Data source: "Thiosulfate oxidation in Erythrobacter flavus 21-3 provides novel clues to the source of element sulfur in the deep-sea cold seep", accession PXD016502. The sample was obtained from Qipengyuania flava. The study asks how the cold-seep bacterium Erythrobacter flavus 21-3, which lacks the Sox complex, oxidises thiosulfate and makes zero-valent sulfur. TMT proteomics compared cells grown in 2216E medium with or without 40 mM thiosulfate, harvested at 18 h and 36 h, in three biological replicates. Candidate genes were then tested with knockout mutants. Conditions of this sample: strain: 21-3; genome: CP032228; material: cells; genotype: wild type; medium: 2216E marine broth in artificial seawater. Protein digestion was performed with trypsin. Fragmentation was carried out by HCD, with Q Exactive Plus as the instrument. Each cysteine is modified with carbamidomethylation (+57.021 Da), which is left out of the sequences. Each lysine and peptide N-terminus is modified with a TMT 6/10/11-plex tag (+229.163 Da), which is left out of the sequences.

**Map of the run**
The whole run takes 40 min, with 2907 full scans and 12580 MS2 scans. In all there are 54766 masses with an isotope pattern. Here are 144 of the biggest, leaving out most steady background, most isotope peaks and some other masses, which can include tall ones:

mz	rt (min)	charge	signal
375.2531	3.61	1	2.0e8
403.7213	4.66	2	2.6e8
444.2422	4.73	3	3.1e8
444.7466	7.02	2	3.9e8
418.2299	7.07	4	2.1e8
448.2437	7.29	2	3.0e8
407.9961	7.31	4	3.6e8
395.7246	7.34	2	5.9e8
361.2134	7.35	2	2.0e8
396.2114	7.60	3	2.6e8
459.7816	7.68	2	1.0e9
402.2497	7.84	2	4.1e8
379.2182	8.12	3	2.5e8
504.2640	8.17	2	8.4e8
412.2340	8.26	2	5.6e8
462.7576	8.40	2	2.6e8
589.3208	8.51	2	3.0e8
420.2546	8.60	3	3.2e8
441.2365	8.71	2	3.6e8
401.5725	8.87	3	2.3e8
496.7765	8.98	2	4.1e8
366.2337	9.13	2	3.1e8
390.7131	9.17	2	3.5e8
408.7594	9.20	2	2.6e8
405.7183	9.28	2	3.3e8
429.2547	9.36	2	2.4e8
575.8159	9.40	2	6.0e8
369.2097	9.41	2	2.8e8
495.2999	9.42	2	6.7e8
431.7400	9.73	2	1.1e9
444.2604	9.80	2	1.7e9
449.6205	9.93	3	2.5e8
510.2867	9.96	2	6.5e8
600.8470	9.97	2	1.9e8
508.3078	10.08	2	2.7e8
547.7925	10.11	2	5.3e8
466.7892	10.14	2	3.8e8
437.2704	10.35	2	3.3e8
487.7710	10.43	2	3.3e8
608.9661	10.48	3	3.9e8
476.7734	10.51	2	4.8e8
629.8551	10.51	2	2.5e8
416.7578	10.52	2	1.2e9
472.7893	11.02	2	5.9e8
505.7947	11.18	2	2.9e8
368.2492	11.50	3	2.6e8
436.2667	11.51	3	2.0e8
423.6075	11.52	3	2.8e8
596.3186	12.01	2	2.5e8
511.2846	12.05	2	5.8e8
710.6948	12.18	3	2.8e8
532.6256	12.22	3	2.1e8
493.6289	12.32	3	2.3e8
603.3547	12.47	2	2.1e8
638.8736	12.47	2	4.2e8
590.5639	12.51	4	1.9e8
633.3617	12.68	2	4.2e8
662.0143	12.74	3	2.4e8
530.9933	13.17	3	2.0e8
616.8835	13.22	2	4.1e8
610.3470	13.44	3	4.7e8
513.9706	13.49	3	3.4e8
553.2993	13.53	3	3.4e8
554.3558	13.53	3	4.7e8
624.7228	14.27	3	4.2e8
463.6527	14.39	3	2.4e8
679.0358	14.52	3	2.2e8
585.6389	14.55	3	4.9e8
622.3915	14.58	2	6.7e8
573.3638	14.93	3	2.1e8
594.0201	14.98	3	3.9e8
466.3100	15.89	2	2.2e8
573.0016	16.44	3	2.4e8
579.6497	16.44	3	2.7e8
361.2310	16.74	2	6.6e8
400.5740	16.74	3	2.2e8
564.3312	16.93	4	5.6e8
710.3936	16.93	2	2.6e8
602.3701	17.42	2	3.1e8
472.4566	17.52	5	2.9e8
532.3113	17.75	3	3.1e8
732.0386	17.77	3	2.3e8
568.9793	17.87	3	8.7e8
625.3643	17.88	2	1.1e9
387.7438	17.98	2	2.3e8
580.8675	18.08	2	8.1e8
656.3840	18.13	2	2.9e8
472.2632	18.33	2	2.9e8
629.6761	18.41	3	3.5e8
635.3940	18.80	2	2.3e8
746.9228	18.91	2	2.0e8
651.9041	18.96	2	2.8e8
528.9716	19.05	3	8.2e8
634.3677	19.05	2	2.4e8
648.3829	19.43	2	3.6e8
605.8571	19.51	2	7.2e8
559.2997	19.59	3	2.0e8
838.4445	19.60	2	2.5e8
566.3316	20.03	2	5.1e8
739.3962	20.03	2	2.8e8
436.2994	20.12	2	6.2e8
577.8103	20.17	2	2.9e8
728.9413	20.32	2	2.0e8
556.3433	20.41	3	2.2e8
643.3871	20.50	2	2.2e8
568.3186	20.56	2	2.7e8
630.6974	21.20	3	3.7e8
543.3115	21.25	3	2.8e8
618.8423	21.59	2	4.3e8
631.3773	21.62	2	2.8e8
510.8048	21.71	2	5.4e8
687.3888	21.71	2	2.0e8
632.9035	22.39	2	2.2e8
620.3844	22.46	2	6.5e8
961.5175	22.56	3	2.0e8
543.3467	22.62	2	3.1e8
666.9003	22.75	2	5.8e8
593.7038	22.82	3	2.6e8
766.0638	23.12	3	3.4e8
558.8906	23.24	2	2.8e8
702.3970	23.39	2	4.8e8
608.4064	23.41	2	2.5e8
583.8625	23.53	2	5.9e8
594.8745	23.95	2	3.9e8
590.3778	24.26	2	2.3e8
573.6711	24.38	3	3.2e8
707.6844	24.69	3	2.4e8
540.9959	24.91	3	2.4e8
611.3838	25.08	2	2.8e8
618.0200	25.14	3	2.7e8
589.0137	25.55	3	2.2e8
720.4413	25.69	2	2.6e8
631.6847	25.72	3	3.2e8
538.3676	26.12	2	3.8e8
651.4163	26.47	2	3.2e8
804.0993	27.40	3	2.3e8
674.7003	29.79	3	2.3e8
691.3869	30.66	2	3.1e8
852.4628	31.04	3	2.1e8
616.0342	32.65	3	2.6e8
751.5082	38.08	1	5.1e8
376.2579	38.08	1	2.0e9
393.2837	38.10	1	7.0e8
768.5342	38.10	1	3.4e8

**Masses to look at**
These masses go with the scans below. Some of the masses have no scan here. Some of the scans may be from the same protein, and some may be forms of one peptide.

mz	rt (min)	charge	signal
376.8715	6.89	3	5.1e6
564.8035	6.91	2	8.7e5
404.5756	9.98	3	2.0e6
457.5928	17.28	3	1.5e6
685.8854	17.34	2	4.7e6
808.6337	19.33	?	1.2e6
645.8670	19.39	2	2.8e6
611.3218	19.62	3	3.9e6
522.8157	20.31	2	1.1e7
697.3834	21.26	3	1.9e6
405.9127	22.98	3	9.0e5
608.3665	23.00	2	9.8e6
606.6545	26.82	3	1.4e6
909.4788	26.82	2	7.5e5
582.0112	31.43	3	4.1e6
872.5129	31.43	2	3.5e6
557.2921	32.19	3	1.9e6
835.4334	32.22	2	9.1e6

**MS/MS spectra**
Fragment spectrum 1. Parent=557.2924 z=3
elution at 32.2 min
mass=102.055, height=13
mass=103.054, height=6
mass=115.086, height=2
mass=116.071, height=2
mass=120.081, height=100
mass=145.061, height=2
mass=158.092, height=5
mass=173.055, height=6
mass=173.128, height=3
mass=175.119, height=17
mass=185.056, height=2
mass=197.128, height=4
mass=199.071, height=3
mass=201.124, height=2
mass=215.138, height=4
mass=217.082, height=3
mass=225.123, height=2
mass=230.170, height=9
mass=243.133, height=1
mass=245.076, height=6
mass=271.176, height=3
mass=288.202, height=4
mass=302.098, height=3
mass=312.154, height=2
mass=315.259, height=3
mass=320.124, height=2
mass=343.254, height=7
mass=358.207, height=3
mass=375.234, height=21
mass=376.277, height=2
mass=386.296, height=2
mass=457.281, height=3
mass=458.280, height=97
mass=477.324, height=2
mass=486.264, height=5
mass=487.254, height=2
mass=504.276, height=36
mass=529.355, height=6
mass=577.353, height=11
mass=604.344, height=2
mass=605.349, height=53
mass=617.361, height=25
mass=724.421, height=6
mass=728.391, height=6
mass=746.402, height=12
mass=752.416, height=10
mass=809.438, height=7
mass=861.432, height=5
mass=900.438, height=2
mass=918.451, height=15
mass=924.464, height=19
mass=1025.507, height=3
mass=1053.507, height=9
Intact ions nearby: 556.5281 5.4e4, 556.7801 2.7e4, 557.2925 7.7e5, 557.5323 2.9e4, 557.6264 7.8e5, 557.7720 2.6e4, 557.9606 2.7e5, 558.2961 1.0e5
Fragment assignments: {"102.055": "immonium E", "120.081": "immonium F", "145.061": "int(GD-CO)", "158.092": "y1-NH3", "173.055": "int(GD)", "173.128": "int(SL-CO)", "175.119": "y1", "199.071": "int(ES-H2O)", "201.124": "int(SL)", "215.138": "int(EL-CO)", "217.082": "int(ES)", "225.123": "int(EL-H2O)", "230.170": "intact tag", "243.133": "int(EL)", "245.076": "int(DE)", "271.176": "y2-NH3", "288.202": "y2", "302.098": "int(GDE)", "315.259": "a1", "320.124": "int(FGD)", "343.254": "b1", "358.207": "y3-NH3", "375.234": "y3", "458.280": "b2", "486.264": "y4-H2O", "487.254": "y4-NH3", "504.276": "y4", "577.353": "a3", "605.349": "b3", "617.361": "y5", "724.421": "a4", "728.391": "y6-H2O", "746.402": "y6", "752.416": "b4", "809.438": "b5", "861.432": "y7", "900.438": "y8-H2O", "918.451": "y8", "924.464": "b6", "1025.507": "a7", "1053.507": "b7"}
Likeliest peptide: LDFFGDELESLR
Match confidence: near certain, 99%
Next best: n/a
Source protein: Transcription-repair-coupling factor (mfd, A0A5P6NBV5, Qipengyuania flava)

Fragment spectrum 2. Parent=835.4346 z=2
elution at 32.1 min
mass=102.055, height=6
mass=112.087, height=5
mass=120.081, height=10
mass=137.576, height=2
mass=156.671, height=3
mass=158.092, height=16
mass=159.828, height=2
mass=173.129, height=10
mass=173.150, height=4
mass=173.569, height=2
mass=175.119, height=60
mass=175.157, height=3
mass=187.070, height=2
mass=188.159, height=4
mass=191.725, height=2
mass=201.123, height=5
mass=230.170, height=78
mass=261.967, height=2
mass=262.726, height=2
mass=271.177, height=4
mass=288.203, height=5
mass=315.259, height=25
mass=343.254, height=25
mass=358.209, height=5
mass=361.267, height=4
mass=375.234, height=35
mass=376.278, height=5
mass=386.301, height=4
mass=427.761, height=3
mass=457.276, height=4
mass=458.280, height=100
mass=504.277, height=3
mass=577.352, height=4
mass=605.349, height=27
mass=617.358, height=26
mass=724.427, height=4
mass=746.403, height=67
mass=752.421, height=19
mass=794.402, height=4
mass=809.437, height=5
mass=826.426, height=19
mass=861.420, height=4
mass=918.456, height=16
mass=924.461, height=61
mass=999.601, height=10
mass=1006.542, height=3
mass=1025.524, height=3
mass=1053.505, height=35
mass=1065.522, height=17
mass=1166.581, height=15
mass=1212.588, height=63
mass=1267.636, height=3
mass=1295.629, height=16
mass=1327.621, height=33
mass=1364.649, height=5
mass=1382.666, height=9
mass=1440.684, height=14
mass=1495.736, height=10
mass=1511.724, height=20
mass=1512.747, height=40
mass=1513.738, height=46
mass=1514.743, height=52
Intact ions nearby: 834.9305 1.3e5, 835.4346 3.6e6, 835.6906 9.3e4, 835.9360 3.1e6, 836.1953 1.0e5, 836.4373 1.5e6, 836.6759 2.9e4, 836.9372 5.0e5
The same neutral mass as scan 1, in a different charge state and at about the same time. Recurring here: that scan's y1, y2, y3, y4, y5, y6, y7 and y8.
Fragment assignments: {"102.055": "immonium E", "112.087": "immonium R-NH3", "120.081": "immonium F", "158.092": "y1-NH3", "173.129": "int(SL-CO)", "175.119": "y1", "201.123": "int(SL)", "230.170": "intact tag", "271.177": "y2-NH3", "288.203": "y2", "315.259": "a1", "343.254": "b1", "358.209": "y3-NH3", "375.234": "y3", "458.280": "b2", "504.277": "y4", "577.352": "a3", "605.349": "b3", "617.358": "y5", "724.427": "a4", "746.403": "y6", "752.421": "b4", "809.437": "b5", "826.426": "parent-H2O 2+", "861.420": "y7", "918.456": "y8", "924.461": "b6", "1053.505": "b7", "1065.522": "y9", "1166.581": "b8", "1212.588": "y10", "1267.636": "a9", "1295.629": "b9", "1327.621": "y11", "1364.649": "b10-H2O", "1382.666": "b10", "1495.736": "b11"}
Likeliest peptide: LDFFGDELESLR
Match confidence: near certain, 99%
Next best: n/a
Source protein: Transcription-repair-coupling factor (mfd, A0A5P6NBV5, Qipengyuania flava)

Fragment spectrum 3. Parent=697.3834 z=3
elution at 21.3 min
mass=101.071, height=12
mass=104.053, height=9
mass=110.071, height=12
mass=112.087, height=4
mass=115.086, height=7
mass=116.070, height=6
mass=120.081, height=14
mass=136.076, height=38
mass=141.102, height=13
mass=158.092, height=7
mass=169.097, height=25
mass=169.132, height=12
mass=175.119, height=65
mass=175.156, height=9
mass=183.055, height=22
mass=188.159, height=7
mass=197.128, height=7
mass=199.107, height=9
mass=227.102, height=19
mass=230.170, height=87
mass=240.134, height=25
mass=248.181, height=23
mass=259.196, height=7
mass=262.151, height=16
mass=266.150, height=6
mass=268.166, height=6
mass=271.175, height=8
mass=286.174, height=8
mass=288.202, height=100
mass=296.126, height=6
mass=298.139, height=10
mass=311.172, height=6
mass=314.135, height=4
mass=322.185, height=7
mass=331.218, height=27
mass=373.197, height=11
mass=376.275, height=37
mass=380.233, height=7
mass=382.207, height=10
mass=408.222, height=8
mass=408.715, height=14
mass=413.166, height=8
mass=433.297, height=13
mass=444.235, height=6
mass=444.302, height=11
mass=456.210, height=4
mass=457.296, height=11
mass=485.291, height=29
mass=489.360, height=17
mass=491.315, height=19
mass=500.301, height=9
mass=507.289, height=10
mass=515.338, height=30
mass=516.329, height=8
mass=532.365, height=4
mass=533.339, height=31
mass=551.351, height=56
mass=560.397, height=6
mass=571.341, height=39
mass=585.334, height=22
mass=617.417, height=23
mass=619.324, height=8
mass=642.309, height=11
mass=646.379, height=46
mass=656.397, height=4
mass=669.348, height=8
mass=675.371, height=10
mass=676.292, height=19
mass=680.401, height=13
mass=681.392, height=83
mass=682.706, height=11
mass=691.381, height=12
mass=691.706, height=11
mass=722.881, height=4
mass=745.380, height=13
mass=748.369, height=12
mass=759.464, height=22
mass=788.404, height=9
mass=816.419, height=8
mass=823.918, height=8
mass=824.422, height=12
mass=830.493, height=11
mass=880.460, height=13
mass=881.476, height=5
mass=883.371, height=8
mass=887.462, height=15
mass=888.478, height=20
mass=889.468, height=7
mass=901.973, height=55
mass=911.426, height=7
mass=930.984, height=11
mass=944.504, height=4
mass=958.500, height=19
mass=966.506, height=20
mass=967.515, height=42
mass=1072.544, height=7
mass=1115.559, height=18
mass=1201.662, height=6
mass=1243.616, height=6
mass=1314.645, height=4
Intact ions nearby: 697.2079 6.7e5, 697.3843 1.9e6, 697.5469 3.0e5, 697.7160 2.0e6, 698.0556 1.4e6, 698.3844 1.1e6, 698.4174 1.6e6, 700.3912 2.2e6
Fragment assignments: {"101.071": "immonium Q", "104.053": "immonium M", "112.087": "immonium R-NH3", "136.076": "immonium Y", "158.092": "y1-NH3", "175.119": "y1", "230.170": "intact tag", "271.175": "y2-NH3", "288.202": "y2", "298.139": "int(PAE)", "331.218": "b1", "444.235": "y7-NH3 2+", "444.302": "b2", "515.338": "b3", "585.334": "y5", "646.379": "b4", "691.381": "parent-H2O 3+", "691.706": "parent-NH3 3+", "722.881": "y14 2+", "759.464": "b5", "788.404": "y15 2+", "823.918": "y16 2+", "824.422": "y16 2+ isotope", "830.493": "b6", "880.460": "y17 2+", "901.973": "b16 2+", "1115.559": "y11-NH3", "1243.616": "y12-NH3", "1314.645": "y13-NH3"}
Likeliest peptide: TLAMIAQGGGGYRPAEIR
Match confidence: near certain, 99%
Next best: n/a
Source protein: Efflux RND transporter periplasmic adaptor subunit (D0Y83_08940, A0A222EWW9, Qipengyuania flava)

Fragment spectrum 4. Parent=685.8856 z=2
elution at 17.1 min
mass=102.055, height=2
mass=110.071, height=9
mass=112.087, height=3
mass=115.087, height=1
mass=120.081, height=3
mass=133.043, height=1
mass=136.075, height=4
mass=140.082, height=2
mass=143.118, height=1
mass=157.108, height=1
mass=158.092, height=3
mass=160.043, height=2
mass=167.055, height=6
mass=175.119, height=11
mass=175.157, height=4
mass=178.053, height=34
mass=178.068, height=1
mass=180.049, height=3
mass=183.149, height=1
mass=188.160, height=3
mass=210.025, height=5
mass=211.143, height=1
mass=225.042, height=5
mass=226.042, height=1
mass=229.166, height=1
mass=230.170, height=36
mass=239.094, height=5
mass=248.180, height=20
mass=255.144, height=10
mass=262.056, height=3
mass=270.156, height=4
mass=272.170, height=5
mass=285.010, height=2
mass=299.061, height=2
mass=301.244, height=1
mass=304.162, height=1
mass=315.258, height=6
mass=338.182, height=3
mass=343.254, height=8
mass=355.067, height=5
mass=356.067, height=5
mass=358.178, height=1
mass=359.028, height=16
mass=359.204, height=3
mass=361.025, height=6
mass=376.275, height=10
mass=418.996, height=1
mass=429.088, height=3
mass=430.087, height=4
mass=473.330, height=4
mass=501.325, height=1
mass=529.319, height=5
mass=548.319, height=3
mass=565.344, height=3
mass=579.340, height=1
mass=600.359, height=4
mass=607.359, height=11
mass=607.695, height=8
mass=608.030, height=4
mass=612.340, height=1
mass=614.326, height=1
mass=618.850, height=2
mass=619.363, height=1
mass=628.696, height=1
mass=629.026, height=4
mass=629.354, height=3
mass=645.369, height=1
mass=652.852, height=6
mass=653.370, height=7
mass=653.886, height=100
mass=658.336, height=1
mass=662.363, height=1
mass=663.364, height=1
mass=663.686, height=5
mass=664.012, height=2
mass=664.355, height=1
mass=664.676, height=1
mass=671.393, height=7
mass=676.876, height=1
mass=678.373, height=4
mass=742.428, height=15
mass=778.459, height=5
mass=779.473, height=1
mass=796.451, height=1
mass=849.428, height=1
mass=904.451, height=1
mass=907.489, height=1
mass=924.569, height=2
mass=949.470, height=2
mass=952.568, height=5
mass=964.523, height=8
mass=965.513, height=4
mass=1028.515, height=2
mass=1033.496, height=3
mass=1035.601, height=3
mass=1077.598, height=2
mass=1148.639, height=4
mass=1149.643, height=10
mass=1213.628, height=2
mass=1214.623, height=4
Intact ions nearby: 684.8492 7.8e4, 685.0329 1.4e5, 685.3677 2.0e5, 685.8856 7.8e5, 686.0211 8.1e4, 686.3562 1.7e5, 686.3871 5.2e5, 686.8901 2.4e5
Fragment assignments: {"102.055": "immonium E", "112.087": "immonium R-NH3", "157.108": "y1-H2O", "158.092": "y1-NH3", "175.119": "y1", "230.170": "intact tag", "255.144": "y2-NH3", "272.170": "y2", "315.258": "a1", "343.254": "b1", "501.325": "a3", "529.319": "b3", "565.344": "y5-CH4SO", "600.359": "b4", "653.886": "parent-CH4SO 2+", "671.393": "b5", "676.876": "parent-H2O 2+", "742.428": "b6", "778.459": "y8-CH4SO", "924.569": "a8", "952.568": "b8", "964.523": "y10-CH4SO", "1028.515": "y10", "1035.601": "b9-CH4SO"}
Likeliest peptide: LGEAAAPLM(ox)PR
Match confidence: near certain, 99%
Next best: n/a
Source protein: glutathione transferase (EKJ_20430, A0A3T1CJL9, Qipengyuania flava)

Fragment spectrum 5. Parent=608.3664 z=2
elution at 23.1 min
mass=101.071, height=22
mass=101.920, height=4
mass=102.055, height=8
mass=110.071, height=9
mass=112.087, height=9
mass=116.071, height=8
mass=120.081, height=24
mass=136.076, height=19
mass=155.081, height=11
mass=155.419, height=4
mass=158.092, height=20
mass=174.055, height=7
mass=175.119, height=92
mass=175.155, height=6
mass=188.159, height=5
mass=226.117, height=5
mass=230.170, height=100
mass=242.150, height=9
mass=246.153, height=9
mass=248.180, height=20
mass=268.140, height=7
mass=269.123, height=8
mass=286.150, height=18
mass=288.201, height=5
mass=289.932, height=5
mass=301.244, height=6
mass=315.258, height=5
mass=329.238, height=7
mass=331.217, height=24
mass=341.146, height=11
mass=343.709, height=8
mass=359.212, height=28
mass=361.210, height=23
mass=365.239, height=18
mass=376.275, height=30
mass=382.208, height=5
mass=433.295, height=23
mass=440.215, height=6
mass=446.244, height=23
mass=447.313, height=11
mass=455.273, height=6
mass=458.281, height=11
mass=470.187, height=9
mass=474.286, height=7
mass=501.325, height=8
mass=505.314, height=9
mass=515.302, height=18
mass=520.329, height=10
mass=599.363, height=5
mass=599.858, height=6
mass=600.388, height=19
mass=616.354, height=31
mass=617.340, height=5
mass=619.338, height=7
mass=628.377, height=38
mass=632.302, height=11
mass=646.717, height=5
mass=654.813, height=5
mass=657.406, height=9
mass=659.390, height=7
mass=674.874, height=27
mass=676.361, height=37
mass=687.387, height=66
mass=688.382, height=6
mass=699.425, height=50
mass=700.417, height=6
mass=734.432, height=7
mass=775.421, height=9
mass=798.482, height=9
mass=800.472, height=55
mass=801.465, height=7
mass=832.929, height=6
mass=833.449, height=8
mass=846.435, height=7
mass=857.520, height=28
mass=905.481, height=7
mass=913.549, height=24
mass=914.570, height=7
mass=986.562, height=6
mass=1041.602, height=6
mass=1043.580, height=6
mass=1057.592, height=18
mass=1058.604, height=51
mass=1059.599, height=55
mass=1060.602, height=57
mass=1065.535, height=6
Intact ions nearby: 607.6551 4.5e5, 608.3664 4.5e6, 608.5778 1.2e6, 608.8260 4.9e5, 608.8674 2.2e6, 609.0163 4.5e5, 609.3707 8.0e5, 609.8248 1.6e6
Fragment assignments: {"101.071": "immonium Q", "102.055": "immonium E", "112.087": "immonium R-NH3", "158.092": "y1-NH3", "175.119": "y1", "230.170": "intact tag", "242.150": "int(LGA)", "286.150": "y2-NH3", "331.217": "a1", "359.212": "b1", "446.244": "b2", "599.363": "parent-H2O 2+", "599.858": "parent-NH3 2+", "600.388": "y5", "616.354": "b4", "657.406": "y6", "659.390": "a5", "687.387": "b5", "800.472": "b6", "857.520": "y8", "913.549": "b7"}
Likeliest peptide: ESLGALLQR
Match confidence: near certain, 99%
Next best: n/a
Source protein: Transcription-repair-coupling factor (mfd, A0A5P6NBV5, Qipengyuania flava)

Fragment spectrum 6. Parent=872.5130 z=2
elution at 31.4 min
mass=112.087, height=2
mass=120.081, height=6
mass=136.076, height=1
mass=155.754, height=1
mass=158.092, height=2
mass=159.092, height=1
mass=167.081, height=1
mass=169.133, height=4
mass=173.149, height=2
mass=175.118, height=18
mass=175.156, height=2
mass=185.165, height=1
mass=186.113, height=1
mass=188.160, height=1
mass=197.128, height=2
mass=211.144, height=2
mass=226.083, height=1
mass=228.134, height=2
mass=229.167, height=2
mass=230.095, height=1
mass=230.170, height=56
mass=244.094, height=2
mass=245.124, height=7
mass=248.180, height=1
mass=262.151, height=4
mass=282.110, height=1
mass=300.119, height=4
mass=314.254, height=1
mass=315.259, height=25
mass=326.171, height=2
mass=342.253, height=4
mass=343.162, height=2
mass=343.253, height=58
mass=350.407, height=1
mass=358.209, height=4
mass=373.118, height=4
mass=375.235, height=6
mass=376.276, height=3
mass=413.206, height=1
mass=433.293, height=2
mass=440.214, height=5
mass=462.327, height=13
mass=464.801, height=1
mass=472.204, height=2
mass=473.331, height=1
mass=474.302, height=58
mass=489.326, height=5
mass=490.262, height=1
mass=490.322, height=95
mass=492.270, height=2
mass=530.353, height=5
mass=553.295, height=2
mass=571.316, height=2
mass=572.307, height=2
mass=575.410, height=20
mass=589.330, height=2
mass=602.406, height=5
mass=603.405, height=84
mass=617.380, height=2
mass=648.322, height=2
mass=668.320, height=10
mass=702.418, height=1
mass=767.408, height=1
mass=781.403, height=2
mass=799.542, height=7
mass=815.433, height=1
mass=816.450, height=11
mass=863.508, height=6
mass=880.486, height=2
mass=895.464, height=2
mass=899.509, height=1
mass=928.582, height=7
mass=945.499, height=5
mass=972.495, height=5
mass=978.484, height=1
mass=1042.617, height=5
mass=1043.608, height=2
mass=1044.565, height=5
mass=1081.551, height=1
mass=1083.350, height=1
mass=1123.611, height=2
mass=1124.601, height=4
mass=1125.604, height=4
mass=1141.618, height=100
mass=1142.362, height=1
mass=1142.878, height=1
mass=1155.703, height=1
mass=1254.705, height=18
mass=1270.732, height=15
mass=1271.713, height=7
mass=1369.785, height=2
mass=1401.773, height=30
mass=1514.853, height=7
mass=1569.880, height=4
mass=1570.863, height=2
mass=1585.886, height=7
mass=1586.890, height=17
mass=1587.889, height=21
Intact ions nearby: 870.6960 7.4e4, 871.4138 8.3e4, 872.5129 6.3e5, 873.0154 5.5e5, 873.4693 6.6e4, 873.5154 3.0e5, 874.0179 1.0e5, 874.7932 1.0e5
Fragment assignments: {"112.087": "immonium R-NH3", "120.081": "immonium F", "158.092": "y1-NH3", "169.133": "int(PV-CO)", "175.118": "y1", "197.128": "int(PV)", "211.144": "int(IP)", "226.083": "int(EN-H2O)", "228.134": "int(NI)", "230.170": "intact tag", "244.094": "int(EN)", "245.124": "y2-NH3", "262.151": "y2", "315.259": "a1", "326.171": "int(PVE)", "343.162": "int(VEN)", "343.253": "b1", "358.209": "y3-NH3", "375.235": "y3", "440.214": "int(PVEN)", "462.327": "a2", "472.204": "int(ENID)", "474.302": "y4", "490.322": "b2", "553.295": "int(PVENI)", "571.316": "y10 2+", "572.307": "y5-NH3", "575.410": "a3", "589.330": "y5", "603.405": "b3", "668.320": "int(PVENID)", "702.418": "y6", "816.450": "y7", "863.508": "parent-H2O 2+", "928.582": "b6", "945.499": "y8", "1042.617": "b7", "1044.565": "y9", "1123.611": "y10-H2O", "1124.601": "y10-NH3", "1125.604": "y10-NH3 isotope", "1141.618": "y10", "1155.703": "b8", "1254.705": "y11", "1270.732": "b9", "1369.785": "b10", "1401.773": "y12"}
Likeliest peptide: LFIPVENIDVLSR
Match confidence: near certain, 99%
Next best: n/a
Source protein: Transcription-repair-coupling factor (mfd, A0A5P6NBV5, Qipengyuania flava)

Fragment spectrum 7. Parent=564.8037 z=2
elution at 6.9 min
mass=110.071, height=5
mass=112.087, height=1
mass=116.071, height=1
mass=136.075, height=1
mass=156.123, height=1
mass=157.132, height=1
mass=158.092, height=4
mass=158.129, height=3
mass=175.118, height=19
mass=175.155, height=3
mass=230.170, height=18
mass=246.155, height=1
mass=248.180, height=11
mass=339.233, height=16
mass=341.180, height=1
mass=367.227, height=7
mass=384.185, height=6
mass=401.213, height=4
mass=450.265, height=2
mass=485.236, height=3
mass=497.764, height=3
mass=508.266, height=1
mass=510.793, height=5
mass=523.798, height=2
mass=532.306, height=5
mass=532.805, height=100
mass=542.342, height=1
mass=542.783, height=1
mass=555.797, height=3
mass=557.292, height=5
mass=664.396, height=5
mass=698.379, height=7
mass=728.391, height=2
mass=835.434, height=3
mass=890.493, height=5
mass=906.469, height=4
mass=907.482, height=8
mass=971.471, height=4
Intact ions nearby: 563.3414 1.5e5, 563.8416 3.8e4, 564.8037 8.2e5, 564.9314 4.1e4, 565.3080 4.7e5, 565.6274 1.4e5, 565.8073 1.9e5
Fragment assignments: {"110.071": "immonium H", "112.087": "immonium R-NH3", "158.092": "y1-NH3", "175.118": "y1", "230.170": "intact tag", "339.233": "a1", "367.227": "b1", "384.185": "y3-NH3", "401.213": "y3", "450.265": "b2-CH4SO", "485.236": "y4-NH3", "532.805": "parent-CH4SO 2+", "555.797": "parent-H2O 2+", "664.396": "b4-CH4SO", "698.379": "y6-CH4SO", "728.391": "b4", "890.493": "b6-CH4SO"}
Likeliest peptide: HM(ox)LTPER
Match confidence: very likely, 95%
Next best: n/a
Source protein: Queuine tRNA-ribosyltransferase (tgt, A0A5P6NCE1, Qipengyuania flava)

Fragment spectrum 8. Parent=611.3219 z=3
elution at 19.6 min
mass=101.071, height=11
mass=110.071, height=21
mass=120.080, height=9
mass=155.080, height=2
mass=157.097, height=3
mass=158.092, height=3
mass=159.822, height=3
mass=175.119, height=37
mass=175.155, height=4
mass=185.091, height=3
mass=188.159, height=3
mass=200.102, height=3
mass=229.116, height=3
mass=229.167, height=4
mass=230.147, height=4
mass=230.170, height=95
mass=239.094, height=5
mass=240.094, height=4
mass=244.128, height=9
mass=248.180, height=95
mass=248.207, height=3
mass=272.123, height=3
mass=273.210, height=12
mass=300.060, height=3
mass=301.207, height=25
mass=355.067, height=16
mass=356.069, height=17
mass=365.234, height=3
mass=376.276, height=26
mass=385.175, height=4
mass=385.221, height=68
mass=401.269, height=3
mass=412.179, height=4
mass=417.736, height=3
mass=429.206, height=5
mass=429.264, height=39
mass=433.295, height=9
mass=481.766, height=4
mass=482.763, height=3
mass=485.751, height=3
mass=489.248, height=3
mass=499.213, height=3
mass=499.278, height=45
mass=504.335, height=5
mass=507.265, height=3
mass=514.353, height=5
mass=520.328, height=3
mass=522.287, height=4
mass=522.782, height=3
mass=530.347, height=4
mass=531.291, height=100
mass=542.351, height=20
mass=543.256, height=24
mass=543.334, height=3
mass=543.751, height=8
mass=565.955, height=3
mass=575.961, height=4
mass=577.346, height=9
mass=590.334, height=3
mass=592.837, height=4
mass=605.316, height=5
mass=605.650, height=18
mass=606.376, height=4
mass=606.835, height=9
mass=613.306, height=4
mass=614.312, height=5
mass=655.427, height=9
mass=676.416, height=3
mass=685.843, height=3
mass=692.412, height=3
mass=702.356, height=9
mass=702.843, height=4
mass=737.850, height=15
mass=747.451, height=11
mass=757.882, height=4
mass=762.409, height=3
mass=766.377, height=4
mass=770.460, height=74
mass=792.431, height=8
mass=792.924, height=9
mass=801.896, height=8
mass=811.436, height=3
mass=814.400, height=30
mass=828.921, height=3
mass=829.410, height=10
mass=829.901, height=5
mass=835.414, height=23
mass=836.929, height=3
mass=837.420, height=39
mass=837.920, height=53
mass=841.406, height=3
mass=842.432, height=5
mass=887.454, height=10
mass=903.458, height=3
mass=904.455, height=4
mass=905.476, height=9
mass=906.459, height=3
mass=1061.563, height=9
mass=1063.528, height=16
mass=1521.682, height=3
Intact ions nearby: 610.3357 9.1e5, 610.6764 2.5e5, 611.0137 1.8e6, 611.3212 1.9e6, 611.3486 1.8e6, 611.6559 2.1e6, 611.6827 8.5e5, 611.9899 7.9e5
Fragment assignments: no assignments
Likeliest peptide: unassigned

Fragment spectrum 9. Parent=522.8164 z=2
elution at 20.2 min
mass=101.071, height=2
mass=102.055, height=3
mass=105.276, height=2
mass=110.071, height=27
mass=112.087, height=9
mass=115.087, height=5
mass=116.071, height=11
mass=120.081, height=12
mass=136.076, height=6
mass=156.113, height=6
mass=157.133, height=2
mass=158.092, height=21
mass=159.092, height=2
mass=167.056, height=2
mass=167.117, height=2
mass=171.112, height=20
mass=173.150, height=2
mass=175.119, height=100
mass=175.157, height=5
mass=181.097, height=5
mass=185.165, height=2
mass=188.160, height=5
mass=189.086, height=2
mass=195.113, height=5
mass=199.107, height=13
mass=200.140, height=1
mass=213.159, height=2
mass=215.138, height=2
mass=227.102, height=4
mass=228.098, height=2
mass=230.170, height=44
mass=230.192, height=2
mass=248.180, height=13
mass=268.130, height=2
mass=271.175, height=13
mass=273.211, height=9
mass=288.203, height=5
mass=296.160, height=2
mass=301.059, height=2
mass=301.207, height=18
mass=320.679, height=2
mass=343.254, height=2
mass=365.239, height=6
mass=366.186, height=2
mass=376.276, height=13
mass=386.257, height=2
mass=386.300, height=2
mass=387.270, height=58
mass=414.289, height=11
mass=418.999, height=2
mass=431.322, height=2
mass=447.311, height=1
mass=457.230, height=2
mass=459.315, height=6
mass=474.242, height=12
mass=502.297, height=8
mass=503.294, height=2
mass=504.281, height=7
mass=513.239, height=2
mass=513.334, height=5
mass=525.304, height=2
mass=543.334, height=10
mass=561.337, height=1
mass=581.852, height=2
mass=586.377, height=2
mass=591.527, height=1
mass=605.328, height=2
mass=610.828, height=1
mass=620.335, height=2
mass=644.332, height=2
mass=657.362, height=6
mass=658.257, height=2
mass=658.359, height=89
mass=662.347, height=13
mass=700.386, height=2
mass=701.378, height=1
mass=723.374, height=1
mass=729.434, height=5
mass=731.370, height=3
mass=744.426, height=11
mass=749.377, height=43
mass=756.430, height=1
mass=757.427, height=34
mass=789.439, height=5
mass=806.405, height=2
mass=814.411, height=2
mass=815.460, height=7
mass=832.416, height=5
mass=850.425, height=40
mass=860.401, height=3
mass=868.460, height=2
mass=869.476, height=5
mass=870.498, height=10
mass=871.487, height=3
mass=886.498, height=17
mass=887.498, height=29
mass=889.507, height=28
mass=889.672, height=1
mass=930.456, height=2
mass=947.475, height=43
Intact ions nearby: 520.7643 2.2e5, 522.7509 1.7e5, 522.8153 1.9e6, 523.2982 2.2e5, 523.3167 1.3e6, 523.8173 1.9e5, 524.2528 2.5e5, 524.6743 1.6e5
Fragment assignments: {"102.055": "immonium E", "112.087": "immonium R-NH3", "158.092": "y1-NH3", "175.119": "y1", "185.165": "int(VL-CO)", "213.159": "int(VL)", "230.170": "intact tag", "271.175": "y2-NH3", "273.211": "a1", "288.203": "y2", "301.207": "b1", "386.300": "a2", "387.270": "y3", "414.289": "b2", "457.230": "int(IEDV)", "502.297": "y4", "543.334": "b3", "658.359": "b4", "729.434": "a5", "744.426": "y6", "757.427": "b5", "870.498": "b6"}
Likeliest peptide: AIEDVLR
Match confidence: near certain, 99%
Next best: n/a
Source protein: Transcription-repair-coupling factor (mfd, A0A5P6NBV5, Qipengyuania flava)

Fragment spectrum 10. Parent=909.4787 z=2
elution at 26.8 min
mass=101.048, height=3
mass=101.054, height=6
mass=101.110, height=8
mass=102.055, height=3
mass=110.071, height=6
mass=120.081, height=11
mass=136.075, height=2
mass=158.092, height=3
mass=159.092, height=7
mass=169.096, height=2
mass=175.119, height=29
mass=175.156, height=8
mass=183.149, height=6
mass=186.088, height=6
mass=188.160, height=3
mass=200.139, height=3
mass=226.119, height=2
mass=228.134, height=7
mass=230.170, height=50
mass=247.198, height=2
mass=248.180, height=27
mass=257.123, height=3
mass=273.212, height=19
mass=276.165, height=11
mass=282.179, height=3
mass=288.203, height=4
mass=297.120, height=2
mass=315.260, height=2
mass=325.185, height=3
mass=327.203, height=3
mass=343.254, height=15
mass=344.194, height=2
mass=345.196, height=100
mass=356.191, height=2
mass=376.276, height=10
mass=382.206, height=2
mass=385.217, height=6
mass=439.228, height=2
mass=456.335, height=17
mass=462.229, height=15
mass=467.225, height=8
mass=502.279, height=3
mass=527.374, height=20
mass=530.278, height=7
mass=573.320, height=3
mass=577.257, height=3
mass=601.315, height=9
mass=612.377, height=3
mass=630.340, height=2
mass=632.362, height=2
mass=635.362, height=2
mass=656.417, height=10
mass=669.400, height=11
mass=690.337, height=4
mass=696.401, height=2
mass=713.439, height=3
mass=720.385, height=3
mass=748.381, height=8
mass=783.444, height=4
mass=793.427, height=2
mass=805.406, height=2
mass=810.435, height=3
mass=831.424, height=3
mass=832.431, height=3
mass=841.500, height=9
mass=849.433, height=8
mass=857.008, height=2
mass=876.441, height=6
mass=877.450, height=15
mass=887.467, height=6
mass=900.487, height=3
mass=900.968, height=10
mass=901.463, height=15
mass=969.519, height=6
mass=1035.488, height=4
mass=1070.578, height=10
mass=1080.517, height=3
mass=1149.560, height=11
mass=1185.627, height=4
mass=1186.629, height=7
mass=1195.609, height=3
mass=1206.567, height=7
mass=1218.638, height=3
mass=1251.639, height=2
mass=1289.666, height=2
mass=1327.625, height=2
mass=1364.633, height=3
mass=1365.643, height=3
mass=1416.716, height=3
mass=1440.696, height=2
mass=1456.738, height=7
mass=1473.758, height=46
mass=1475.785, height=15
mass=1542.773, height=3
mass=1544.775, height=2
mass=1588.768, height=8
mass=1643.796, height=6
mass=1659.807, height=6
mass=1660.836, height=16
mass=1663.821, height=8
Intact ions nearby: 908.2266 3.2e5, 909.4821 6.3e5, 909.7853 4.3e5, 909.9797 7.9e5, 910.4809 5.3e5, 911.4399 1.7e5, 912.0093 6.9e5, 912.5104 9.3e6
Fragment assignments: {"120.081": "immonium F", "158.092": "y1-NH3", "159.092": "immonium W", "175.119": "y1", "230.170": "intact tag", "257.123": "int(GQA)", "288.203": "y2", "325.185": "int(PIN)", "345.196": "b1", "382.206": "int(NGPI)", "385.217": "y3-NH3", "502.279": "a3", "530.278": "b3", "573.320": "a4", "601.315": "b4", "612.377": "y5", "669.400": "y6", "720.385": "a5", "748.381": "b5", "783.444": "y7", "831.424": "b6-H2O", "849.433": "b6", "900.487": "parent-H2O 2+", "900.968": "parent-NH3 2+", "901.463": "parent-NH3 2+ isotope", "969.519": "y8", "1070.578": "y9", "1149.560": "b8", "1206.567": "b9", "1416.716": "b11", "1456.738": "y13-NH3", "1473.758": "y13"}
Likeliest peptide: N(deam)GQAFTWNGPINLR
Match confidence: near certain, 99%
Next best: n/a
Source protein: Queuine tRNA-ribosyltransferase (tgt, A0A5P6NCE1, Qipengyuania flava)

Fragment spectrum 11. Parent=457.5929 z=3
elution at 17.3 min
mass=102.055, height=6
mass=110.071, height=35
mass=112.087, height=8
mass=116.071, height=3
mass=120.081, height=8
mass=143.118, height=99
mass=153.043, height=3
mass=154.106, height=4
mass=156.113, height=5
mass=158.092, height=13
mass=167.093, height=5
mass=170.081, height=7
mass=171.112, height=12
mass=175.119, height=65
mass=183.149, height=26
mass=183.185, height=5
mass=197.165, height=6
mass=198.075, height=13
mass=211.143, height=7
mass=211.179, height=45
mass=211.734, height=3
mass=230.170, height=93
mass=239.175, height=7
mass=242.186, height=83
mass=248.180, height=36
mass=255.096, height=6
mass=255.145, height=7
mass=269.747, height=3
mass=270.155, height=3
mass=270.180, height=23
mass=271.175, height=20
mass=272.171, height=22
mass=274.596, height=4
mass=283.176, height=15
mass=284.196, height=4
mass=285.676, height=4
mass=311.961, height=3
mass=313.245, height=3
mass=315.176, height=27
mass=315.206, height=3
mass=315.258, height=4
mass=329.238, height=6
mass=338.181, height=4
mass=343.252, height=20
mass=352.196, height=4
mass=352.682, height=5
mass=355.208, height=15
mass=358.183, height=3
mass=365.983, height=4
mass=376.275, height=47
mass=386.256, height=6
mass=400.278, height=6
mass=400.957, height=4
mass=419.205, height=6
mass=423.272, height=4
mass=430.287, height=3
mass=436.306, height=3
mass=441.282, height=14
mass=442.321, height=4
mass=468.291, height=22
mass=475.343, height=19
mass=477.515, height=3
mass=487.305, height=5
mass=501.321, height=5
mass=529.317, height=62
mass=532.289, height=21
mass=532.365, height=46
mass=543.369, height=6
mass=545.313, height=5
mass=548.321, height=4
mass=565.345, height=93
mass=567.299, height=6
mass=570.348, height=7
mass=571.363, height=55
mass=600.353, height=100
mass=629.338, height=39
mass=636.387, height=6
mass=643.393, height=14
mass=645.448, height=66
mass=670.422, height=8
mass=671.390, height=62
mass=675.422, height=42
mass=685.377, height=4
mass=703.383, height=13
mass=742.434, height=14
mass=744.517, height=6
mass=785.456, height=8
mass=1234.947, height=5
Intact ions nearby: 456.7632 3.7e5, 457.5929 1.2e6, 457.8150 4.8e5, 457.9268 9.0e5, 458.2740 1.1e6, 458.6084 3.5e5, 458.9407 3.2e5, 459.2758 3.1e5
Same neutral mass as scan 4, in a different charge state and at about the same time. Recurring here: that scan's b1, b3, b4, b5, b6, y1 and y2.
Fragment assignments: {"102.055": "immonium E", "112.087": "immonium R-NH3", "158.092": "y1-NH3", "175.119": "y1", "230.170": "intact tag", "255.145": "y2-NH3", "272.171": "y2", "283.176": "y5-CH4SO 2+", "315.176": "y5 2+", "315.258": "a1", "343.252": "b1", "355.208": "y3-CH4SO", "400.278": "b2", "419.205": "y3", "468.291": "y4-CH4SO", "501.321": "a3", "529.317": "b3", "532.289": "y4", "565.345": "y5-CH4SO", "600.353": "b4", "629.338": "y5", "643.393": "a5", "671.390": "b5", "742.434": "b6"}
Likeliest peptide: LGEAAAPLM(ox)PR
Match confidence: near certain, 99%
Next best: n/a
Source protein: glutathione transferase (EKJ_20430, A0A3T1CJL9, Qipengyuania flava)

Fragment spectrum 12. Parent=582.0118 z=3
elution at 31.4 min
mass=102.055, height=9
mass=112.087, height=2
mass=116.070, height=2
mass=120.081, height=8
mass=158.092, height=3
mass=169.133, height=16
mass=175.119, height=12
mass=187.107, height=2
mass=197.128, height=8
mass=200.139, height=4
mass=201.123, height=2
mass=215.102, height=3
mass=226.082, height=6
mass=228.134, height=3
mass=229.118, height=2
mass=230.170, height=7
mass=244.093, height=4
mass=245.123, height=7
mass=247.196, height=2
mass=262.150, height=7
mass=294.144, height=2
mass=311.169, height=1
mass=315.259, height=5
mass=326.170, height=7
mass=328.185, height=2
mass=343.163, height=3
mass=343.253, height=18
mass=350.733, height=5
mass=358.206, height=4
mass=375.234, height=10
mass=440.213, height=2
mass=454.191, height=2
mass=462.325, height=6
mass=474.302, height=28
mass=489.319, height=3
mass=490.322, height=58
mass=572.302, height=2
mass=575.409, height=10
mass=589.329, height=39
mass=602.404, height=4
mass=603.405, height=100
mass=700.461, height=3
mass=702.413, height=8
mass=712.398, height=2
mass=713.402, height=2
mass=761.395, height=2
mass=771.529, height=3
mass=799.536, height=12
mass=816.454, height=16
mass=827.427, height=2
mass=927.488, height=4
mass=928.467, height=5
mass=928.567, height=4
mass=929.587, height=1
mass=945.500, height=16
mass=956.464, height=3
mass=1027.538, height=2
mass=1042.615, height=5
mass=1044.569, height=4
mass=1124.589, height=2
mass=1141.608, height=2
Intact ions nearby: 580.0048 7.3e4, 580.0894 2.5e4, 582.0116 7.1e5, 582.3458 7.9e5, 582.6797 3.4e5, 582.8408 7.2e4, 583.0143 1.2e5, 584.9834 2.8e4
Same neutral mass as scan 6, at another charge and at about the same time. Shared peaks include that scan's y3, y4, y5, y6, y7, y8, y9 and y10.
Fragment assignments: {"102.055": "immonium E", "112.087": "immonium R-NH3", "120.081": "immonium F", "158.092": "y1-NH3", "169.133": "int(PV-CO)", "175.119": "y1", "187.107": "int(DV-CO)", "197.128": "int(PV)", "200.139": "int(NI-CO)", "201.123": "int(LS)", "215.102": "int(DV)", "226.082": "int(EN-H2O)", "228.134": "int(NI)", "229.118": "int(VE)", "230.170": "intact tag", "244.093": "int(EN)", "245.123": "y2-NH3", "262.150": "y2", "315.259": "a1", "326.170": "int(PVE)", "328.185": "int(IDV)", "343.163": "int(VEN)", "343.253": "b1", "358.206": "y3-NH3", "375.234": "y3", "440.213": "int(PVEN)", "462.325": "a2", "474.302": "y4", "490.322": "b2", "572.302": "y5-NH3", "575.409": "a3", "589.329": "y5", "603.405": "b3", "700.461": "b4", "702.413": "y6", "771.529": "a5", "799.536": "b5", "816.454": "y7", "927.488": "y8-H2O", "928.467": "y8-NH3", "928.567": "b6", "945.500": "y8", "1027.538": "y9-NH3", "1042.615": "b7", "1044.569": "y9", "1124.589": "y10-NH3", "1141.608": "y10"}
Likeliest peptide: LFIPVENIDVLSR
Match confidence: near certain, 99%
Next best: n/a
Source protein: Transcription-repair-coupling factor (mfd, A0A5P6NBV5, Qipengyuania flava)

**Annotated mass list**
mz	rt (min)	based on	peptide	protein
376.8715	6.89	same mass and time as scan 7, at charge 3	HM(ox)LTPER	tgt
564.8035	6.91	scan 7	HM(ox)LTPER	tgt
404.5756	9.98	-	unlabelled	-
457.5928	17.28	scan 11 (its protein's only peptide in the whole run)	LGEAAAPLM(ox)PR	glutathione transferase (A0A3T1CJL9) (rests on one peptide)
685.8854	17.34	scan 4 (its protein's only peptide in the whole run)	LGEAAAPLM(ox)PR	glutathione transferase (A0A3T1CJL9) (rests on one peptide)
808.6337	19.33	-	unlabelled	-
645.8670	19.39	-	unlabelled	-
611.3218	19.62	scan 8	unlabelled	-
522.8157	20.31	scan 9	AIEDVLR	mfd
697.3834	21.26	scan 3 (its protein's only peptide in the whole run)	TLAMIAQGGGGYRPAEIR	Efflux RND transporter periplasmic adaptor subunit (A0A222EWW9) (rests on one peptide)
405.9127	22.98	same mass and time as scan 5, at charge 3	ESLGALLQR	mfd
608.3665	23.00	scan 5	ESLGALLQR	mfd
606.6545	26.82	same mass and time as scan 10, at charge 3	N(deam)GQAFTWNGPINLR	tgt
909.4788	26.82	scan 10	N(deam)GQAFTWNGPINLR	tgt
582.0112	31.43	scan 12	LFIPVENIDVLSR	mfd
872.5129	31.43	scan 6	LFIPVENIDVLSR	mfd
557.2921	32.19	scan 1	LDFFGDELESLR	mfd
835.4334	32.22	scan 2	LDFFGDELESLR	mfd

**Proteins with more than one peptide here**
- Scans 1, 2, 5, 6, 9 and 12: 4 peptides of Transcription-repair-coupling factor (mfd, A0A5P6NBV5, Qipengyuania flava). These scans cover residues 139-147, 182-193, 526-538 and 614-620 of its 1163 residues.
- Scans 7 and 10: 2 peptides of Queuine tRNA-ribosyltransferase (tgt, A0A5P6NCE1, Qipengyuania flava). These scans cover residues 124-130 and 281-294 of its 374 residues.